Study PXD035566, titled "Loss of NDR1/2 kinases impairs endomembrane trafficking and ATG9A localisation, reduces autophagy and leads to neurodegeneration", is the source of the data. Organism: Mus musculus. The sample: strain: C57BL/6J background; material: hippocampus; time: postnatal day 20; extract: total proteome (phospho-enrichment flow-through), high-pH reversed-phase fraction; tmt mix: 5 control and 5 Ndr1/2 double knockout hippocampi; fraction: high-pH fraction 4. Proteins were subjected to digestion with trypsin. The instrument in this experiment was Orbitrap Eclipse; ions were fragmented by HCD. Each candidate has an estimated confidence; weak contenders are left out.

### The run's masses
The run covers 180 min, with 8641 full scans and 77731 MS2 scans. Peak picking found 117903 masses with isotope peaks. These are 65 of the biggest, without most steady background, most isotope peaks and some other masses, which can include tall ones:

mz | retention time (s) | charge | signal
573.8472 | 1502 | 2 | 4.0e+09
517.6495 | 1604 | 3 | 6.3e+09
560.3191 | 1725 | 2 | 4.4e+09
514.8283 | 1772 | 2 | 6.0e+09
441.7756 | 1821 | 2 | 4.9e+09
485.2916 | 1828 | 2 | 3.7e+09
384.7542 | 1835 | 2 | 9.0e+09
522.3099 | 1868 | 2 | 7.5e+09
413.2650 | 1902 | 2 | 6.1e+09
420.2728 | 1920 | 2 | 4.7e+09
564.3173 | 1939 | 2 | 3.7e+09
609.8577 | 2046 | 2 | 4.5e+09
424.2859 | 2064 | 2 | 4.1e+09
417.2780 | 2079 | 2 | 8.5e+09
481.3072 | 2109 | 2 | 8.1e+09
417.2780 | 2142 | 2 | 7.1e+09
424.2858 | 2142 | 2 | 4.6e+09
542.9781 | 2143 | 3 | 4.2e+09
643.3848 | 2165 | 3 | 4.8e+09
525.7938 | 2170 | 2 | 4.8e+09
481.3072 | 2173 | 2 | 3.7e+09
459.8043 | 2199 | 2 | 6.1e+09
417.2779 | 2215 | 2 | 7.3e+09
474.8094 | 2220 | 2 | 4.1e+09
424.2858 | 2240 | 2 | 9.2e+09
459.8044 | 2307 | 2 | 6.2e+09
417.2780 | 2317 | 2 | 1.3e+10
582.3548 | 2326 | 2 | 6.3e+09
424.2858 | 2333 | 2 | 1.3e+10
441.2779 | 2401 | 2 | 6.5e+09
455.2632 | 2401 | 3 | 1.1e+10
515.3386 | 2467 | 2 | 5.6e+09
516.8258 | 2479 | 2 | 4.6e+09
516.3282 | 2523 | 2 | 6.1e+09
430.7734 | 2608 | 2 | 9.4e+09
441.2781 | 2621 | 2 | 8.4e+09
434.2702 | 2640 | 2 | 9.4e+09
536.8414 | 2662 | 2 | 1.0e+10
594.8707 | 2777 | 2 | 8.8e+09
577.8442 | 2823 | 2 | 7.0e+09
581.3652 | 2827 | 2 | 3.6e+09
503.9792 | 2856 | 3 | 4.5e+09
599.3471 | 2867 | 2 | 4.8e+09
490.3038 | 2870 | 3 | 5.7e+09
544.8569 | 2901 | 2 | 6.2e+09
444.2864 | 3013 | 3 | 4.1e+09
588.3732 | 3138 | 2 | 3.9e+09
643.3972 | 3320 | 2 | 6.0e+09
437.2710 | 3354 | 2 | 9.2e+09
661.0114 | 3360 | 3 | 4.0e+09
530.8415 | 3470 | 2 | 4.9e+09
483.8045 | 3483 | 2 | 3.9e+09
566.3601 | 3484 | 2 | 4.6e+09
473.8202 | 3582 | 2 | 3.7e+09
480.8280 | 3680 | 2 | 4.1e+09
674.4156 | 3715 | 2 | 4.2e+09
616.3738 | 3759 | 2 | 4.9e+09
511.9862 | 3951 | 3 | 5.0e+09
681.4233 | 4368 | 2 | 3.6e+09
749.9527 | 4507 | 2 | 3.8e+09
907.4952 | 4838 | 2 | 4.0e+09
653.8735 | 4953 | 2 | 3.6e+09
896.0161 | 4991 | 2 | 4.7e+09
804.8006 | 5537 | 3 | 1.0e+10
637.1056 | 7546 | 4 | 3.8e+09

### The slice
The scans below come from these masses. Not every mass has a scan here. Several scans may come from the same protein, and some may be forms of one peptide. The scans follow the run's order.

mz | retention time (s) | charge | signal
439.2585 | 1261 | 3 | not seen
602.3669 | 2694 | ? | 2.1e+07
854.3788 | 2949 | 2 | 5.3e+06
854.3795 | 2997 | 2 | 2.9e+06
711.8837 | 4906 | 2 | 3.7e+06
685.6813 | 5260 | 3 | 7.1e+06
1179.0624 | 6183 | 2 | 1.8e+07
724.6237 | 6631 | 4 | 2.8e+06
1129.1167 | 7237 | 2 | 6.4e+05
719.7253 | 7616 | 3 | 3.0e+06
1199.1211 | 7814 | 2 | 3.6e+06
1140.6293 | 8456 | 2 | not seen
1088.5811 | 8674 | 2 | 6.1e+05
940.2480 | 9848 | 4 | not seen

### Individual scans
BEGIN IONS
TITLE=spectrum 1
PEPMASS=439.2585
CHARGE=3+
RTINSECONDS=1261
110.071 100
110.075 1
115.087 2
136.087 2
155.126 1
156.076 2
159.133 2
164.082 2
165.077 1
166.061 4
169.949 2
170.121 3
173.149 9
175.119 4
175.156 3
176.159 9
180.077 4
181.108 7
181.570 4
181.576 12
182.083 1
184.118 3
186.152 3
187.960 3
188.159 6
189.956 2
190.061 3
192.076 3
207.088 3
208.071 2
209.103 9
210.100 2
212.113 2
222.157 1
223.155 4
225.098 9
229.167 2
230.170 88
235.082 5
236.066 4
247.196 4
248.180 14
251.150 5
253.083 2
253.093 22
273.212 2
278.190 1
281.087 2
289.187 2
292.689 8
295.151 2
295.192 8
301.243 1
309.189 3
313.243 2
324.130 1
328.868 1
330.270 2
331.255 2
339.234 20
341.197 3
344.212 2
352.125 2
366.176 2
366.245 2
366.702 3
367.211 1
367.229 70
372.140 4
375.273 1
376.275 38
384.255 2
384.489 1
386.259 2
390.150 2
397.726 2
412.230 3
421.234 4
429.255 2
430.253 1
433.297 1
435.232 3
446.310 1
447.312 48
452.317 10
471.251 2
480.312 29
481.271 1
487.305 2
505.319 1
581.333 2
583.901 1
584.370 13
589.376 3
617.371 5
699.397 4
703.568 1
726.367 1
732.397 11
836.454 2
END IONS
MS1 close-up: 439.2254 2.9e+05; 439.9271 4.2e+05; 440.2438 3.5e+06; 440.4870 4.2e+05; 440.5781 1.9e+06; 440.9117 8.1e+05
First choice: [TMT6plex]-HIHDHAK[TMT6plex]
Reliability: near certain
Lower-ranked matches: none
Peaks accounted for: 376.275 -> y1, 447.312 -> y2, 584.370 -> y3, 292.689 -> y3 2+, 699.397 -> y4, 836.454 -> y5, 367.229 -> b1, 184.118 -> b1 2+, 480.312 -> b2, 617.371 -> b3, 309.189 -> b3 2+, 732.397 -> b4, 366.702 -> b4 2+, 435.232 -> b5 2+, 341.197 -> y4-H2O 2+, 339.234 -> a1, 452.317 -> a2, 589.376 -> a3, 181.108 -> int. HA-CO, 209.103 -> int. HA, 223.155 -> int. IH-CO, 225.098 -> int. HD-CO, 251.150 -> int. IH, 253.093 -> int. HD, 324.130 -> int. DHA, 366.176 -> int. IHD, 390.150 -> int. HDH, 110.071 -> H immonium, 230.170 -> tag ion

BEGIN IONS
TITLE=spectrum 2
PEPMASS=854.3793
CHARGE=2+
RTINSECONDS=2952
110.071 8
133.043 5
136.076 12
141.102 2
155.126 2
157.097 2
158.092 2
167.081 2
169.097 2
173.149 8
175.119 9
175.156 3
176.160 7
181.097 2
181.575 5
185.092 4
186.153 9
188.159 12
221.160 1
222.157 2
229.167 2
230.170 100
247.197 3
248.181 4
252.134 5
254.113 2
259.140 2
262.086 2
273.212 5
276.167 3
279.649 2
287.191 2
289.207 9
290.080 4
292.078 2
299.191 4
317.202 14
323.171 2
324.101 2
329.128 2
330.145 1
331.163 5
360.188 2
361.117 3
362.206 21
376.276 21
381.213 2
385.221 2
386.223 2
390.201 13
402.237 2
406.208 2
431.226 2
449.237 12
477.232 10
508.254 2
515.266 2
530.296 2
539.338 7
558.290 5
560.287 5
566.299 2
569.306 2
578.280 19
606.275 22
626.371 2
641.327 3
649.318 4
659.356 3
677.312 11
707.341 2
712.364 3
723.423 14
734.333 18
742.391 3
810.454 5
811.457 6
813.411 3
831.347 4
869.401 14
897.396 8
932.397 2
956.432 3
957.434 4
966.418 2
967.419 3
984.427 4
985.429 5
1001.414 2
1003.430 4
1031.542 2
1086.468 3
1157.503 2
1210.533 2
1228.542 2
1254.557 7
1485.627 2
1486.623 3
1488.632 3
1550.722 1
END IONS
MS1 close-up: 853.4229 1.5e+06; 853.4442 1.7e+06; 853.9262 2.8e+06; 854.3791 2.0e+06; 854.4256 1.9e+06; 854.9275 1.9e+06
First choice: [TMT6plex]-C[Carbamidomethyl]PAM[Oxidation]ATYC[Carbamidomethyl]MTTR
Reliability: very likely
Lower-ranked matches: none
Peaks accounted for: 175.119 -> y1, 276.167 -> y2, 508.254 -> y4, 831.347 -> y6, 932.397 -> y7, 1003.430 -> y8, 390.201 -> b1, 558.290 -> b3, 158.092 -> y1-NH3, 259.140 -> y2-NH3, 360.188 -> y3-NH3, 985.429 -> y8-H2O, 1086.468 -> y9-CH4SO, 1157.503 -> y10-CH4SO, 1254.557 -> y11-CH4SO, 641.327 -> b4-CH4SO, 712.364 -> b5-CH4SO, 813.411 -> b6-CH4SO, 362.206 -> a1, 530.296 -> a3, 133.043 -> C(cam) immonium, 136.076 -> Y immonium, 230.170 -> tag ion
Looks chimeric with: [TMT6plex]-SC[Carbamidomethyl]EAGYSPSYK[TMT6plex]/2 at m/z 853.93, with 376.276 -> y1, 477.232 -> b2, 539.338 -> y2, 606.275 -> b3, 626.371 -> y3, 677.312 -> b4, 723.423 -> y4, 734.333 -> b5, 810.454 -> y5, 897.396 -> b6, 984.427 -> b7

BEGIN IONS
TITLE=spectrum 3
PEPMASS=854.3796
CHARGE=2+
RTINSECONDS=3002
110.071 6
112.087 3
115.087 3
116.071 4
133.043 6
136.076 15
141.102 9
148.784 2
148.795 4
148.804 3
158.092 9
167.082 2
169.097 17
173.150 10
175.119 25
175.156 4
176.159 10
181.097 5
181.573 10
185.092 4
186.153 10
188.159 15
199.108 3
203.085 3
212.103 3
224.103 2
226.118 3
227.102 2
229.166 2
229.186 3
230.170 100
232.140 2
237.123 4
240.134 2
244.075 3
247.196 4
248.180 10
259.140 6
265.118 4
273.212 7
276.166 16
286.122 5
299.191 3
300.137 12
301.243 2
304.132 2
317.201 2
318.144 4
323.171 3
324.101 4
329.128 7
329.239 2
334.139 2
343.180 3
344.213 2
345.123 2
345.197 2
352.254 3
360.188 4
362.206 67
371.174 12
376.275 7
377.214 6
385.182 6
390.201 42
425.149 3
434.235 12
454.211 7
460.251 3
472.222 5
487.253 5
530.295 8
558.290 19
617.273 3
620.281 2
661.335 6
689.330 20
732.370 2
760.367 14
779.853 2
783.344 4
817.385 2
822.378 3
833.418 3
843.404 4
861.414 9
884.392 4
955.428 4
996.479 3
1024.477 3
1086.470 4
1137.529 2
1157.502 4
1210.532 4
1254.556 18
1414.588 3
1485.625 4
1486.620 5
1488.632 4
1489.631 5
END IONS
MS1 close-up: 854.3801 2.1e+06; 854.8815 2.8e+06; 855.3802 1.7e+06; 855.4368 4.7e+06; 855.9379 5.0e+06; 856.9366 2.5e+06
Same precursor as scan 2. A modification may sit on another residue here, which would move the fragments between the two sites. Shared peaks include scan 2's b1, b3, y1 and y2.
First choice: [TMT6plex]-C[Carbamidomethyl]PAMATYC[Carbamidomethyl]M[Oxidation]TTR
Reliability: near certain
Lower-ranked matches: none
Peaks accounted for: 175.119 -> y1, 276.166 -> y2, 377.214 -> y3, 390.201 -> b1, 487.253 -> b2, 558.290 -> b3, 689.330 -> b4, 760.367 -> b5, 861.414 -> b6, 1024.477 -> b7, 158.092 -> y1-NH3, 259.140 -> y2-NH3, 360.188 -> y3-NH3, 460.251 -> y4-CH4SO, 620.281 -> y5-CH4SO, 783.344 -> y6-CH4SO, 884.392 -> y7-CH4SO, 955.428 -> y8-CH4SO, 1086.470 -> y9-CH4SO, 1157.502 -> y10-CH4SO, 1254.556 -> y11-CH4SO, 843.404 -> b6-H2O, 1414.588 -> b10-H2O, 362.206 -> a1, 530.295 -> a3, 661.335 -> a4, 732.370 -> a5, 833.418 -> a6, 996.479 -> a7, 822.378 -> p-CH4SO 2+, 286.122 -> int. MAT-H2O, 300.137 -> int. PAM, 304.132 -> int. MAT, 371.174 -> int. PAMA, 425.149 -> int. TYC[Carbamidomethyl], 472.222 -> int. PAMAT, 112.087 -> R-NH3 immonium, 133.043 -> C(cam) immonium, 136.076 -> Y immonium, 230.170 -> tag ion

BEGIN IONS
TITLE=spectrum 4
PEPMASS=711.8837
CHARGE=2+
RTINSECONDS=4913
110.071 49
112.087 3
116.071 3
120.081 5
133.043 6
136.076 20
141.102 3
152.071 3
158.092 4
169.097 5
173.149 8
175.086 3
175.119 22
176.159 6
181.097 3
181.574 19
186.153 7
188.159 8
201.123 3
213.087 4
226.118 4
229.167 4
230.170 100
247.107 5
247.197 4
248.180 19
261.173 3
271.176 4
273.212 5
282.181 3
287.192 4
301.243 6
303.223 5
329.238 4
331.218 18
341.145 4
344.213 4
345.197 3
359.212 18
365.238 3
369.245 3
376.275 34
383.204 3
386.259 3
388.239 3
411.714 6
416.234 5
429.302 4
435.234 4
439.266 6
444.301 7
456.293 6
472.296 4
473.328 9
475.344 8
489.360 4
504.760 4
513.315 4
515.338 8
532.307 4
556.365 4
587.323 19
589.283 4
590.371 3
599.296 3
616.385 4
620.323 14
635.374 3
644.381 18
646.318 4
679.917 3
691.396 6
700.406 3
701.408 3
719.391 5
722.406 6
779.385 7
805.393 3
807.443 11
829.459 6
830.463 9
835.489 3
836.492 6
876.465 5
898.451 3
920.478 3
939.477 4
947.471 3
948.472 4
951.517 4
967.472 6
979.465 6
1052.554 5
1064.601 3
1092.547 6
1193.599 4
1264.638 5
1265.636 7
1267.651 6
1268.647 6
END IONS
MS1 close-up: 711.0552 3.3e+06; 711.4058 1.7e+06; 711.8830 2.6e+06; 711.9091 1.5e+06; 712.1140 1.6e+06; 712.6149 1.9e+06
First choice: [TMT6plex]-TLAEYC[Carbamidomethyl]PALR
Reliability: near certain
Lower-ranked matches: none
Peaks accounted for: 175.119 -> y1, 456.293 -> y4, 779.385 -> y6, 979.465 -> y8, 1092.547 -> y9, 331.218 -> b1, 444.301 -> b2, 515.338 -> b3, 644.381 -> b4, 807.443 -> b5, 967.472 -> b6, 158.092 -> y1-NH3, 271.176 -> y2-NH3, 439.266 -> y4-NH3, 599.296 -> y5-NH3, 303.223 -> a1, 616.385 -> a4, 939.477 -> a6, 282.181 -> int. PAL, 112.087 -> R-NH3 immonium, 133.043 -> C(cam) immonium, 136.076 -> Y immonium, 230.170 -> tag ion
Looks chimeric with: [TMT6plex]-EIDISC[Carbamidomethyl]VK[TMT6plex]/2 at m/z 711.41, with 376.275 -> y1, 472.296 -> b2, 475.344 -> y2, 587.323 -> b3, 635.374 -> y3, 700.406 -> b4, 722.406 -> y4, 835.489 -> y5, 947.471 -> b6

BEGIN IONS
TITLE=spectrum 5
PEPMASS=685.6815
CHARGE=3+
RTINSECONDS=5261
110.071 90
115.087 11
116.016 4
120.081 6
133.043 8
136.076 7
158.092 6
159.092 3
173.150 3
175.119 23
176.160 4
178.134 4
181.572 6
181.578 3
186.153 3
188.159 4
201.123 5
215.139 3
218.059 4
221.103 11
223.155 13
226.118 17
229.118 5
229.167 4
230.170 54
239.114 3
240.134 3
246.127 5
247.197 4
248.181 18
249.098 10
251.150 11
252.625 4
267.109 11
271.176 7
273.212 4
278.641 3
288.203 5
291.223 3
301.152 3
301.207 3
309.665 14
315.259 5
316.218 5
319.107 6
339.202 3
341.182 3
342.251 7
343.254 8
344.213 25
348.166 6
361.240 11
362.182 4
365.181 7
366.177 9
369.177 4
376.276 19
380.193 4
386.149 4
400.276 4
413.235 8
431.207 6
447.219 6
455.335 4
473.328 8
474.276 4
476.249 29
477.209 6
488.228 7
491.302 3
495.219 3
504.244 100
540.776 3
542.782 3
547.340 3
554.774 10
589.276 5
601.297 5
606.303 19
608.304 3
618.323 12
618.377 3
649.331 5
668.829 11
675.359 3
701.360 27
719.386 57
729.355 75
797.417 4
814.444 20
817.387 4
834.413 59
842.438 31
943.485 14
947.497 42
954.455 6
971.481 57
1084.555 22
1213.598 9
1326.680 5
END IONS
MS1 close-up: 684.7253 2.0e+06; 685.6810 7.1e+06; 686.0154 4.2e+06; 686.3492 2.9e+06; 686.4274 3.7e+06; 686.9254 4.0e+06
First choice: [TMT6plex]-NC[Carbamidomethyl]PQLEHLDLTGC[Carbamidomethyl]LR
Reliability: near certain
Lower-ranked matches: none
Peaks accounted for: 175.119 -> y1, 288.203 -> y2, 606.303 -> y5, 719.386 -> y6, 834.413 -> y7, 947.497 -> y8, 1084.555 -> y9, 542.782 -> y9 2+, 1213.598 -> y10, 1326.680 -> y11, 344.213 -> b1, 504.244 -> b2, 601.297 -> b3, 729.355 -> b4, 842.438 -> b5, 971.481 -> b6, 554.774 -> b7 2+, 668.829 -> b9 2+, 158.092 -> y1-NH3, 271.176 -> y2-NH3, 431.207 -> y3-NH3, 488.228 -> y4-NH3, 589.276 -> y5-NH3, 817.387 -> y7-NH3, 954.455 -> b6-NH3, 316.218 -> a1, 476.249 -> a2, 701.360 -> a4, 814.444 -> a5, 943.485 -> a6, 201.123 -> int. LD-CO, 215.139 -> int. LT, 218.059 -> int. GC[Carbamidomethyl], 223.155 -> int. HL-CO, 226.118 -> int. PQ, 229.118 -> int. LD, 239.114 -> int. EH-CO, 249.098 -> int. EH-H2O, 251.150 -> int. HL, 267.109 -> int. EH, 319.107 -> int. TGC[Carbamidomethyl], 339.202 -> int. PQL, 362.182 -> int. LEH-H2O, 366.177 -> int. HLD, 380.193 -> int. LEH, 386.149 -> int. C[Carbamidomethyl]PQ, 495.219 -> int. EHLD, 110.071 -> H immonium, 133.043 -> C(cam) immonium, 230.170 -> tag ion

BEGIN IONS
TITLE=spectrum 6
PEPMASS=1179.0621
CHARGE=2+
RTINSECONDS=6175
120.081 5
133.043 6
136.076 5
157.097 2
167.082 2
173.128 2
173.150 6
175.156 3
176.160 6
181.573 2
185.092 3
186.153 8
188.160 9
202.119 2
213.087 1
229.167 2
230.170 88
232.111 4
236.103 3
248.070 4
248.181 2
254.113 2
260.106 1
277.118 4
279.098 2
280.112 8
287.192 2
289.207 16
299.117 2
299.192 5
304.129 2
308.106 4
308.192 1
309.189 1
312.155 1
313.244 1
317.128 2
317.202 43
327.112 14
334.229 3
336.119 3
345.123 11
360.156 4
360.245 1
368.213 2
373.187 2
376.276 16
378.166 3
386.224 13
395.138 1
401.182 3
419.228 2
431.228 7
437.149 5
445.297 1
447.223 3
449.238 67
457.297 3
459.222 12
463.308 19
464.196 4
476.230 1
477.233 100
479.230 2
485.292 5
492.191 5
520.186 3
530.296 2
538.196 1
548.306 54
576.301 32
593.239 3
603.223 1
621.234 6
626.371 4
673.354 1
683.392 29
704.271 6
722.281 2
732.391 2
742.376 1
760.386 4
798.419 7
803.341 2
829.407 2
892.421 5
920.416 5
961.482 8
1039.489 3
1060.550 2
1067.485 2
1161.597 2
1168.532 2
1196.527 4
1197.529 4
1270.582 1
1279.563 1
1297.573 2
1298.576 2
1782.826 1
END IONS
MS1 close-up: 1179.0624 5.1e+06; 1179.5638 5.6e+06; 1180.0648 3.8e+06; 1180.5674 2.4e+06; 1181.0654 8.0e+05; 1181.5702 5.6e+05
First choice: [TMT6plex]-SC[Carbamidomethyl]VPSC[Carbamidomethyl]FETVYDGYSK[TMT6plex]
Reliability: near certain
Lower-ranked matches: none
Peaks accounted for: 376.276 -> y1, 463.308 -> y2, 626.371 -> y3, 683.392 -> y4, 798.419 -> y5, 961.482 -> y6, 1060.550 -> y7, 1161.597 -> y8, 317.202 -> b1, 477.233 -> b2, 576.301 -> b3, 673.354 -> b4, 760.386 -> b5, 920.416 -> b6, 1067.485 -> b7, 1196.527 -> b8, 1297.573 -> b9, 445.297 -> y2-H2O, 459.222 -> b2-H2O, 742.376 -> b5-H2O, 1279.563 -> b9-H2O, 289.207 -> a1, 449.238 -> a2, 548.306 -> a3, 732.391 -> a5, 892.421 -> a6, 1039.489 -> a7, 1168.532 -> a8, 157.097 -> int. PS-CO, 167.082 -> int. PS-H2O, 185.092 -> int. PS, 232.111 -> int. C[Carbamidomethyl]V-CO, 248.070 -> int. SC[Carbamidomethyl], 260.106 -> int. C[Carbamidomethyl]V, 277.118 -> int. FE, 279.098 -> int. YD, 280.112 -> int. C[Carbamidomethyl]F-CO, 308.106 -> int. C[Carbamidomethyl]F, 327.112 -> int. PSC[Carbamidomethyl]-H2O, 336.119 -> int. YDG, 345.123 -> int. PSC[Carbamidomethyl], 360.156 -> int. FET-H2O, 378.166 -> int. FET, 395.138 -> int. SC[Carbamidomethyl]F, 437.149 -> int. C[Carbamidomethyl]FE, 492.191 -> int. PSC[Carbamidomethyl]F, 538.196 -> int. C[Carbamidomethyl]FET, 621.234 -> int. PSC[Carbamidomethyl]FE, 722.281 -> int. PSC[Carbamidomethyl]FET, 120.081 -> F immonium, 133.043 -> C(cam) immonium, 136.076 -> Y immonium, 230.170 -> tag ion, 1197.529 -> b8 13C, 1298.576 -> b9 13C

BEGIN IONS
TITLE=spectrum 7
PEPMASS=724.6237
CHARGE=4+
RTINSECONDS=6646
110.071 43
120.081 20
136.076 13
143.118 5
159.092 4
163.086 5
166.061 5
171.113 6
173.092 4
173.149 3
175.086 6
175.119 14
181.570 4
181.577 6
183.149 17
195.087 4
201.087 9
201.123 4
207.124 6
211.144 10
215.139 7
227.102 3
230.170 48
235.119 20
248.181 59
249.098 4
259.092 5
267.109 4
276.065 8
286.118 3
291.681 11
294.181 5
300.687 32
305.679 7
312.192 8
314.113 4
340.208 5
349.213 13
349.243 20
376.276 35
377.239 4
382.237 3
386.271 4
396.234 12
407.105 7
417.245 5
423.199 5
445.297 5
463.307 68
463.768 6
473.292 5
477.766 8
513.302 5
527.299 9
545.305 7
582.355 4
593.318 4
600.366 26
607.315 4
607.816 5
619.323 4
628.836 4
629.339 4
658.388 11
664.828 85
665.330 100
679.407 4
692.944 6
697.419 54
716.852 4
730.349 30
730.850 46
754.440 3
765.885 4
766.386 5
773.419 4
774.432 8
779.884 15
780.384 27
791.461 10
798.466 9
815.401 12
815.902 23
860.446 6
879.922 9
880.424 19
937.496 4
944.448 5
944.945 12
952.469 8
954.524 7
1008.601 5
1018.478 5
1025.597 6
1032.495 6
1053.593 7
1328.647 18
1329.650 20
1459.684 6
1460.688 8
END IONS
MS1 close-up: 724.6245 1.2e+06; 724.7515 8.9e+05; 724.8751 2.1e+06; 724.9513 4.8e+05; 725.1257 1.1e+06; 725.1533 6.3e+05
First choice: [TMT6plex]-RYIEYVC[Carbamidomethyl]DMVAEEPITPHSK[TMT6plex]
Reliability: near certain
Lower-ranked matches: none
Peaks accounted for: 376.276 -> y1, 463.307 -> y2, 600.366 -> y3, 300.687 -> y3 2+, 697.419 -> y4, 349.213 -> y4 2+, 798.466 -> y5, 1008.601 -> y7, 386.271 -> b1, 791.461 -> b4, 396.234 -> b4 2+, 954.524 -> b5, 477.766 -> b5 2+, 1053.593 -> b6, 527.299 -> b6 2+, 607.315 -> b7 2+, 1328.647 -> b8, 664.828 -> b8 2+, 1459.684 -> b9, 730.349 -> b9 2+, 779.884 -> b10 2+, 815.401 -> b11 2+, 879.922 -> b12 2+, 944.448 -> b13 2+, 445.297 -> y2-H2O, 582.355 -> y3-H2O, 291.681 -> y3-H2O 2+, 679.407 -> y4-H2O, 340.208 -> y4-H2O 2+, 774.432 -> b4-NH3, 937.496 -> b5-NH3, 1025.597 -> a6, 143.118 -> int. VA-CO, 171.113 -> int. VA, 173.092 -> int. AE-CO, 183.149 -> int. PI-CO, 201.087 -> int. AE, 207.124 -> int. PH-CO, 211.144 -> int. PI, 215.139 -> int. IT, 227.102 -> int. EP, 235.119 -> int. PH, 259.092 -> int. EE, 276.065 -> int. C[Carbamidomethyl]D, 294.181 -> int. PIT-H2O, 312.192 -> int. PIT, 407.105 -> int. C[Carbamidomethyl]DM, 423.199 -> int. TPHS, 110.071 -> H immonium, 136.076 -> Y immonium, 230.170 -> tag ion, 607.816 -> b7 2+ 13C, 665.330 -> b8 2+ 13C, 730.850 -> b9 2+ 13C, 780.384 -> b10 2+ 13C, 815.902 -> b11 2+ 13C, 1329.650 -> b8 13C, 1460.688 -> b9 13C

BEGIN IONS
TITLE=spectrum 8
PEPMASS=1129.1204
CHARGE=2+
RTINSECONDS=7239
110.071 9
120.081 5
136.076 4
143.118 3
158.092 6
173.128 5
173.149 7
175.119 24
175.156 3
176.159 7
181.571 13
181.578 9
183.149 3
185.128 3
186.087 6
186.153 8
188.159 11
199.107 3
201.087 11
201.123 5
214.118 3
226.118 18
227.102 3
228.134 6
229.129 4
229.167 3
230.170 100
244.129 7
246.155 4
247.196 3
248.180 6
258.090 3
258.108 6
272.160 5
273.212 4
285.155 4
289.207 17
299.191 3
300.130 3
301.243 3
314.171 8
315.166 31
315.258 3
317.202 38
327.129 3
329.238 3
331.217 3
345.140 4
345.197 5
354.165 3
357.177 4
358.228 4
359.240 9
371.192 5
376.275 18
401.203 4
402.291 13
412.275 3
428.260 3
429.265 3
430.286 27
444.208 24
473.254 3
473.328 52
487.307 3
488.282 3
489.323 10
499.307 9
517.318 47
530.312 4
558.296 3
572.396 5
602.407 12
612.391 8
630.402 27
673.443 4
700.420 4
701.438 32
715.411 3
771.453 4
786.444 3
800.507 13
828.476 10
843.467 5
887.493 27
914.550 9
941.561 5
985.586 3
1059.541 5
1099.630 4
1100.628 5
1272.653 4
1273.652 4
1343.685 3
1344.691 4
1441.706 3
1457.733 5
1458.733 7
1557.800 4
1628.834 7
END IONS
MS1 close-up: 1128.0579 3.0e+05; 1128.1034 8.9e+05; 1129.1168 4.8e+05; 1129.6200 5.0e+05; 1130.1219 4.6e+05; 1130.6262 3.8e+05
First choice: [TMT6plex]-SLSLAVNANVGDTAVQELAR
Reliability: near certain
Lower-ranked matches: none
Peaks accounted for: 175.119 -> y1, 246.155 -> y2, 359.240 -> y3, 488.282 -> y4, 715.411 -> y6, 786.444 -> y7, 887.493 -> y8, 1059.541 -> y10, 1272.653 -> y12, 1343.685 -> y13, 1457.733 -> y14, 317.202 -> b1, 430.286 -> b2, 517.318 -> b3, 630.402 -> b4, 701.438 -> b5, 800.507 -> b6, 914.550 -> b7, 985.586 -> b8, 1099.630 -> b9, 158.092 -> y1-NH3, 229.129 -> y2-NH3, 412.275 -> b2-H2O, 499.307 -> b3-H2O, 612.391 -> b4-H2O, 289.207 -> a1, 402.291 -> a2, 489.323 -> a3, 602.407 -> a4, 673.443 -> a5, 272.160 -> int. SLA, 285.155 -> int. AVN, 300.130 -> int. NAN, 314.171 -> int. ELA, 345.140 -> int. GDTA, 357.177 -> int. VQE, 371.192 -> int. QEL, 230.170 -> tag ion, 1100.628 -> b9 13C, 1273.652 -> y12 13C, 1344.691 -> y13 13C, 1458.733 -> y14 13C

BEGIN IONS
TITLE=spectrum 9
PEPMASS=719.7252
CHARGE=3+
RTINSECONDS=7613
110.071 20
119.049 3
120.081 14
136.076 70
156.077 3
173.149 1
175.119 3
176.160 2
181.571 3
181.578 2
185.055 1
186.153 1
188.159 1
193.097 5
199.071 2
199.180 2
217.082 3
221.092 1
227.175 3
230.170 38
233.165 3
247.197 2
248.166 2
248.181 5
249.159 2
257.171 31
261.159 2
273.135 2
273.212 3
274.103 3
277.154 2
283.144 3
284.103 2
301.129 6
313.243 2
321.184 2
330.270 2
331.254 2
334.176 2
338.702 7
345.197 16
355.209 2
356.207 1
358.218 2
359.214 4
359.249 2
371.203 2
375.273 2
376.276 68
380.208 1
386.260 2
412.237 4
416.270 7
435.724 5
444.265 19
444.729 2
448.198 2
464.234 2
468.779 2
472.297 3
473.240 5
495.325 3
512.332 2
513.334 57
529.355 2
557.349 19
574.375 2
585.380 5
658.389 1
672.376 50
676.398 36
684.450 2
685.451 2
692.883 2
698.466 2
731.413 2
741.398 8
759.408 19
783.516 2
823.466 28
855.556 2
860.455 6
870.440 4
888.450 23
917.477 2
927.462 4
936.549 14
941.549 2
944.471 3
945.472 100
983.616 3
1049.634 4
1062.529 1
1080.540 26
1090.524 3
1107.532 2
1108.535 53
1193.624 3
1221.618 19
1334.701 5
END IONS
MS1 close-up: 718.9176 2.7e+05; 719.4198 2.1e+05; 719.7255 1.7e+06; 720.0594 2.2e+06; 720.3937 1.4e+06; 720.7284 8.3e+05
First choice: [TMT6plex]-DVLDSEGYLLFYHK[TMT6plex]
Reliability: near certain
Lower-ranked matches: none
Peaks accounted for: 376.276 -> y1, 513.334 -> y2, 257.171 -> y2 2+, 676.398 -> y3, 338.702 -> y3 2+, 823.466 -> y4, 412.237 -> y4 2+, 936.549 -> y5, 468.779 -> y5 2+, 1049.634 -> y6, 345.197 -> b1, 444.265 -> b2, 557.349 -> b3, 672.376 -> b4, 759.408 -> b5, 888.450 -> b6, 945.472 -> b7, 1108.535 -> b8, 1221.618 -> b9, 1334.701 -> b10, 359.249 -> y1-NH3, 495.325 -> y2-H2O, 658.389 -> y3-H2O, 741.398 -> b5-H2O, 870.440 -> b6-H2O, 927.462 -> b7-H2O, 1090.524 -> b8-H2O, 416.270 -> a2, 529.355 -> a3, 731.413 -> a5, 860.455 -> a6, 917.477 -> a7, 1080.540 -> a8, 1193.624 -> a9, 193.097 -> int. GY-CO, 199.071 -> int. SE-H2O, 199.180 -> int. LL-CO, 217.082 -> int. SE, 221.092 -> int. GY, 227.175 -> int. LL, 233.165 -> int. LF-CO, 249.159 -> int. YL-CO, 261.159 -> int. LF, 273.135 -> int. YH-CO, 274.103 -> int. SEG, 277.154 -> int. YL, 301.129 -> int. YH, 334.176 -> int. GYL, 448.198 -> int. FYH, 110.071 -> H immonium, 120.081 -> F immonium, 136.076 -> Y immonium, 230.170 -> tag ion

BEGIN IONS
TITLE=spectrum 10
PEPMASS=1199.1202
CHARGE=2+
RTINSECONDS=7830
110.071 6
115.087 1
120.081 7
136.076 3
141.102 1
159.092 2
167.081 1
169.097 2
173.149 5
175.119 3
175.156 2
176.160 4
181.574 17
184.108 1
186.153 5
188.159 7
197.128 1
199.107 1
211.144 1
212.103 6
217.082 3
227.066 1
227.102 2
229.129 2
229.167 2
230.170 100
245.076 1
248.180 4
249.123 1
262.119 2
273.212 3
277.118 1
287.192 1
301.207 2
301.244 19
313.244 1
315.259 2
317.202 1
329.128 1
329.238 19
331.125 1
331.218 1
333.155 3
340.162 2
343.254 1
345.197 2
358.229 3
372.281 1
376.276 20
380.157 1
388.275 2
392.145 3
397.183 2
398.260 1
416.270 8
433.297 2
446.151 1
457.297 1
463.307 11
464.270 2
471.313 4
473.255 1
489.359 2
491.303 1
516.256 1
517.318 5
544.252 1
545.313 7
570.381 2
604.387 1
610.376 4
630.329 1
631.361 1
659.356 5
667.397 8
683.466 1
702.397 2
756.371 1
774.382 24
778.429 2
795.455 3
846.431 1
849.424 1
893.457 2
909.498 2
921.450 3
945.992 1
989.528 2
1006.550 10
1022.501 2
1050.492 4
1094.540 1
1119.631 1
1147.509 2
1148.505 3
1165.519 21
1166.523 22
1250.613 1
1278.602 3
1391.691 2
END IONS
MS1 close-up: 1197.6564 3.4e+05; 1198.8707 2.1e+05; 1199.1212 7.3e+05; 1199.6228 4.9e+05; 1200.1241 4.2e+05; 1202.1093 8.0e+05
First choice: [TMT6plex]-VSENDFEDLLPNQGFSK[TMT6plex]
Reliability: near certain
Lower-ranked matches: none
Peaks accounted for: 376.276 -> y1, 463.307 -> y2, 610.376 -> y3, 667.397 -> y4, 795.455 -> y5, 909.498 -> y6, 1006.550 -> y7, 1119.631 -> y8, 329.238 -> b1, 416.270 -> b2, 545.313 -> b3, 659.356 -> b4, 774.382 -> b5, 921.450 -> b6, 1050.492 -> b7, 1165.519 -> b8, 1278.602 -> b9, 1391.691 -> b10, 778.429 -> y5-NH3, 989.528 -> y7-NH3, 398.260 -> b2-H2O, 756.371 -> b5-H2O, 1147.509 -> b8-H2O, 301.244 -> a1, 388.275 -> a2, 517.318 -> a3, 631.361 -> a4, 893.457 -> a6, 1022.501 -> a7, 1250.613 -> a9, 184.108 -> int. PN-CO, 211.144 -> int. LP, 212.103 -> int. PN, 217.082 -> int. SE, 227.066 -> int. ED-H2O, 245.076 -> int. ED, 249.123 -> int. FE-CO, 277.118 -> int. FE, 331.125 -> int. SEN, 333.155 -> int. QGF, 340.162 -> int. PNQ, 392.145 -> int. DFE, 397.183 -> int. PNQG, 446.151 -> int. SEND, 544.252 -> int. PNQGF, 120.081 -> F immonium, 230.170 -> tag ion, 1148.505 -> b8-H2O 13C, 1166.523 -> b8 13C

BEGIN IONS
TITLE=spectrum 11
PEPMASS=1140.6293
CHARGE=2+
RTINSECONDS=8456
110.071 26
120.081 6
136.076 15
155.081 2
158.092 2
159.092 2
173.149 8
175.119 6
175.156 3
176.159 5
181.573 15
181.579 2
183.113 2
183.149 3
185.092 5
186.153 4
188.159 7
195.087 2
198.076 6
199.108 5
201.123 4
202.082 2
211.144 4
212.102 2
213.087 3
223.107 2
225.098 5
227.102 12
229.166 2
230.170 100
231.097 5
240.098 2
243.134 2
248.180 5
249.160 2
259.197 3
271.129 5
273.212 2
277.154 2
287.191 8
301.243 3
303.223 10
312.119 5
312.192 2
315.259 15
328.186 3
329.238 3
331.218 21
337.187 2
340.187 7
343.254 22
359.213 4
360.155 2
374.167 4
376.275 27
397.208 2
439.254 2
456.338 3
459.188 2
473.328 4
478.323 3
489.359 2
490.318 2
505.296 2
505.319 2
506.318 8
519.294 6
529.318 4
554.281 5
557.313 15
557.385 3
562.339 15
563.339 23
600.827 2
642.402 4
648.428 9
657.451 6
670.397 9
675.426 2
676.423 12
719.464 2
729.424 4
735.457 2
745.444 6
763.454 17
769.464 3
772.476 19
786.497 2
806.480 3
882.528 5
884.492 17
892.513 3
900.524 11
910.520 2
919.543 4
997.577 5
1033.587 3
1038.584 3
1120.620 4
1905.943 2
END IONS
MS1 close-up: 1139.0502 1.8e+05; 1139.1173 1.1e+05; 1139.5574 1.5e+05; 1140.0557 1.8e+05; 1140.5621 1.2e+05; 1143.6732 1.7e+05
First choice: [TMT6plex]-TPEIVDLYSNFPIGEK[TMT6plex]
Reliability: near certain
Lower-ranked matches: none
Peaks accounted for: 376.275 -> y1, 505.319 -> y2, 562.339 -> y3, 675.426 -> y4, 772.476 -> y5, 919.543 -> y6, 1033.587 -> y7, 1120.620 -> y8, 331.218 -> b1, 557.313 -> b3, 670.397 -> b4, 769.464 -> b5, 884.492 -> b6, 997.577 -> b7, 303.223 -> a1, 529.318 -> a3, 642.402 -> a4, 328.186 -> int. IVD, 340.187 -> int. PEI, 397.208 -> int. PIGE, 439.254 -> int. PEIV, 554.281 -> int. PEIVD, 120.081 -> F immonium, 136.076 -> Y immonium, 230.170 -> tag ion

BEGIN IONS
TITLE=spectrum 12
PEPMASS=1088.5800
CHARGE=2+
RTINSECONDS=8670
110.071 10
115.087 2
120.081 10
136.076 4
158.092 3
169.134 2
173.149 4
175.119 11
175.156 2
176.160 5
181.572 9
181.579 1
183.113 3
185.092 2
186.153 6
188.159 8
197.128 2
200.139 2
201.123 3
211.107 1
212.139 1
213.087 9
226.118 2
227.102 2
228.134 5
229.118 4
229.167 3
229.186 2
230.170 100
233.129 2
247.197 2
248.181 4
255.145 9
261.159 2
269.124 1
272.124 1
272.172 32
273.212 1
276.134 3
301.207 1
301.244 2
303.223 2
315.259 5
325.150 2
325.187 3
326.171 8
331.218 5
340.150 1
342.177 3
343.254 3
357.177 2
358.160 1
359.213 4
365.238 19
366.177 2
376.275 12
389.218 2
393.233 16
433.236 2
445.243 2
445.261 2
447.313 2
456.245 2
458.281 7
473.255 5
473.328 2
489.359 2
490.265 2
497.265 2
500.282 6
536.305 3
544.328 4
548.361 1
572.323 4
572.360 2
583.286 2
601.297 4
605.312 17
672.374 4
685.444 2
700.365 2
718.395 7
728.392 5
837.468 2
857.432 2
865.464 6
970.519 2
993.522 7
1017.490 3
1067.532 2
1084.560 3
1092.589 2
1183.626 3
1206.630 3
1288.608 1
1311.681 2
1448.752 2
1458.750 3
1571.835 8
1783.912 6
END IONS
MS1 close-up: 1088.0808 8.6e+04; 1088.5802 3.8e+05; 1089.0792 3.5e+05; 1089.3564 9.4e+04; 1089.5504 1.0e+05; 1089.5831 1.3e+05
First choice: [TMT6plex]-YPDLFQVNLEVEVEPR
Reliability: near certain
Lower-ranked matches: none
Peaks accounted for: 175.119 -> y1, 272.172 -> y2, 500.282 -> y4, 728.392 -> y6, 857.432 -> y7, 970.519 -> y8, 1084.560 -> y9, 1183.626 -> y10, 1311.681 -> y11, 1458.750 -> y12, 1571.835 -> y13, 1783.912 -> y15, 393.233 -> b1, 605.312 -> b3, 718.395 -> b4, 865.464 -> b5, 993.522 -> b6, 1092.589 -> b7, 1206.630 -> b8, 1448.752 -> b10, 158.092 -> y1-NH3, 255.145 -> y2-NH3, 1067.532 -> y9-NH3, 365.238 -> a1, 837.468 -> a5, 326.171 -> int. PDL, 340.150 -> int. EVE-H2O, 342.177 -> int. QVN, 357.177 -> int. NLE, 358.160 -> int. EVE, 389.218 -> int. LFQ, 456.245 -> int. VNLE, 601.297 -> int. PDLFQ, 700.365 -> int. PDLFQV, 120.081 -> F immonium, 136.076 -> Y immonium, 230.170 -> tag ion

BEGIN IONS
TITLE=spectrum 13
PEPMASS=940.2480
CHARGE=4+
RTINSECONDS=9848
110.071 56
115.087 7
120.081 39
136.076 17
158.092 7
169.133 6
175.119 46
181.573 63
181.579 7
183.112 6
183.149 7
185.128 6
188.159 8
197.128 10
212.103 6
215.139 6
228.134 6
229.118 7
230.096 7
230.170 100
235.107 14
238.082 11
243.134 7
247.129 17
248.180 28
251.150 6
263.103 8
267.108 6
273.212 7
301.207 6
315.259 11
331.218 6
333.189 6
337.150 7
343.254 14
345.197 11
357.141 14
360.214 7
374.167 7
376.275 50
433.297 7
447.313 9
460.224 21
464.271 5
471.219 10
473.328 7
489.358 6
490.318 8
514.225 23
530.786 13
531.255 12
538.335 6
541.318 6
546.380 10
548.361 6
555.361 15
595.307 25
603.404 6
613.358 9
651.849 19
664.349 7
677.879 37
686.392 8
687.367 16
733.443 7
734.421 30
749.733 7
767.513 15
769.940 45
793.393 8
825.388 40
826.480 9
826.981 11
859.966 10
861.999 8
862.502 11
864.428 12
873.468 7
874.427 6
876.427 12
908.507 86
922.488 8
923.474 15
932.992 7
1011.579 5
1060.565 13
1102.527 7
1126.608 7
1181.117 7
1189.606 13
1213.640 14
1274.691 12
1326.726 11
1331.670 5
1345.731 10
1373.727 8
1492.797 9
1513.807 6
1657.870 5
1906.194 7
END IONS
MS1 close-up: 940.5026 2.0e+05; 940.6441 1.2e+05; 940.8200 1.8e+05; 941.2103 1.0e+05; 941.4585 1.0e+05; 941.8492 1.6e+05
First choice: [TMT6plex]-LLRDAEGLQELALAPC[Carbamidomethyl]HEWLSDEDLVPVLAR
Reliability: near certain
Lower-ranked matches: none
Peaks accounted for: 175.119 -> y1, 555.361 -> y5, 767.513 -> y7, 1011.579 -> y9, 1126.608 -> y10, 1213.640 -> y11, 1326.726 -> y12, 343.254 -> b1, 613.358 -> b9 2+, 677.879 -> b10 2+, 734.421 -> b11 2+, 769.940 -> b12 2+, 826.480 -> b13 2+, 861.999 -> b14 2+, 158.092 -> y1-NH3, 538.335 -> y5-NH3, 315.259 -> a1, 110.071 -> H immonium, 230.170 -> tag ion, 826.981 -> b13 2+ 13C, 862.502 -> b14 2+ 13C

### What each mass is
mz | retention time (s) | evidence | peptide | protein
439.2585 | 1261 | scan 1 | [TMT6plex]-HIHDHAK[TMT6plex] | Usp22
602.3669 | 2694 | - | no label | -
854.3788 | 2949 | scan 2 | [TMT6plex]-C[Carbamidomethyl]PAM[Oxidation]ATYC[Carbamidomethyl]MTTR | Lynx1
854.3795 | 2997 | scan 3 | [TMT6plex]-C[Carbamidomethyl]PAMATYC[Carbamidomethyl]M[Oxidation]TTR | Lynx1
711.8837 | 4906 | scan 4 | [TMT6plex]-TLAEYC[Carbamidomethyl]PALR | Fbxl15
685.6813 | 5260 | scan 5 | [TMT6plex]-NC[Carbamidomethyl]PQLEHLDLTGC[Carbamidomethyl]LR | Fbxl15
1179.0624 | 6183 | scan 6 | [TMT6plex]-SC[Carbamidomethyl]VPSC[Carbamidomethyl]FETVYDGYSK[TMT6plex] | Lynx1
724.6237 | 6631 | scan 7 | [TMT6plex]-RYIEYVC[Carbamidomethyl]DMVAEEPITPHSK[TMT6plex] | Gak
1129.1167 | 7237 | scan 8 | [TMT6plex]-SLSLAVNANVGDTAVQELAR | Fbxl15
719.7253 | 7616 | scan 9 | [TMT6plex]-DVLDSEGYLLFYHK[TMT6plex] | Usp22 (or a close relative)
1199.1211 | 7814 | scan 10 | [TMT6plex]-VSENDFEDLLPNQGFSK[TMT6plex] | Gak
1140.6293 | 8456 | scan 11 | [TMT6plex]-TPEIVDLYSNFPIGEK[TMT6plex] | Gak
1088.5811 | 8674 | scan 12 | [TMT6plex]-YPDLFQVNLEVEVEPR | Gak
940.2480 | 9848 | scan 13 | [TMT6plex]-LLRDAEGLQELALAPC[Carbamidomethyl]HEWLSDEDLVPVLAR | Fbxl15

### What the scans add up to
- Scans 1 and 9: 2 peptides of Ubiquitin carboxyl-terminal hydrolase 22 (Usp22, Q5DU02). These scans cover residues 89-95 and 506-519 of its 525 residues. 1 of the peptides could also come from a close relative.
- Scans 2, 3 and 6: 2 peptides of Ly-6/neurotoxin-like protein 1 (Lynx1, P0DP60). These scans cover residues 39-50 and 63-78 of its 116 residues.
- Scans 4, 5, 8 and 13: 4 peptides of F-box/LRR-repeat protein 15 (Fbxl15, Q91W61). These scans cover residues 82-112, 197-231 and 239-248 of its 300 residues.
- Scans 7, 10, 11 and 12: 4 peptides of Cyclin-G-associated kinase (Gak, Q99KY4). These scans cover residues 228-243, 552-571, 695-710 and 1170-1186 of its 1305 residues.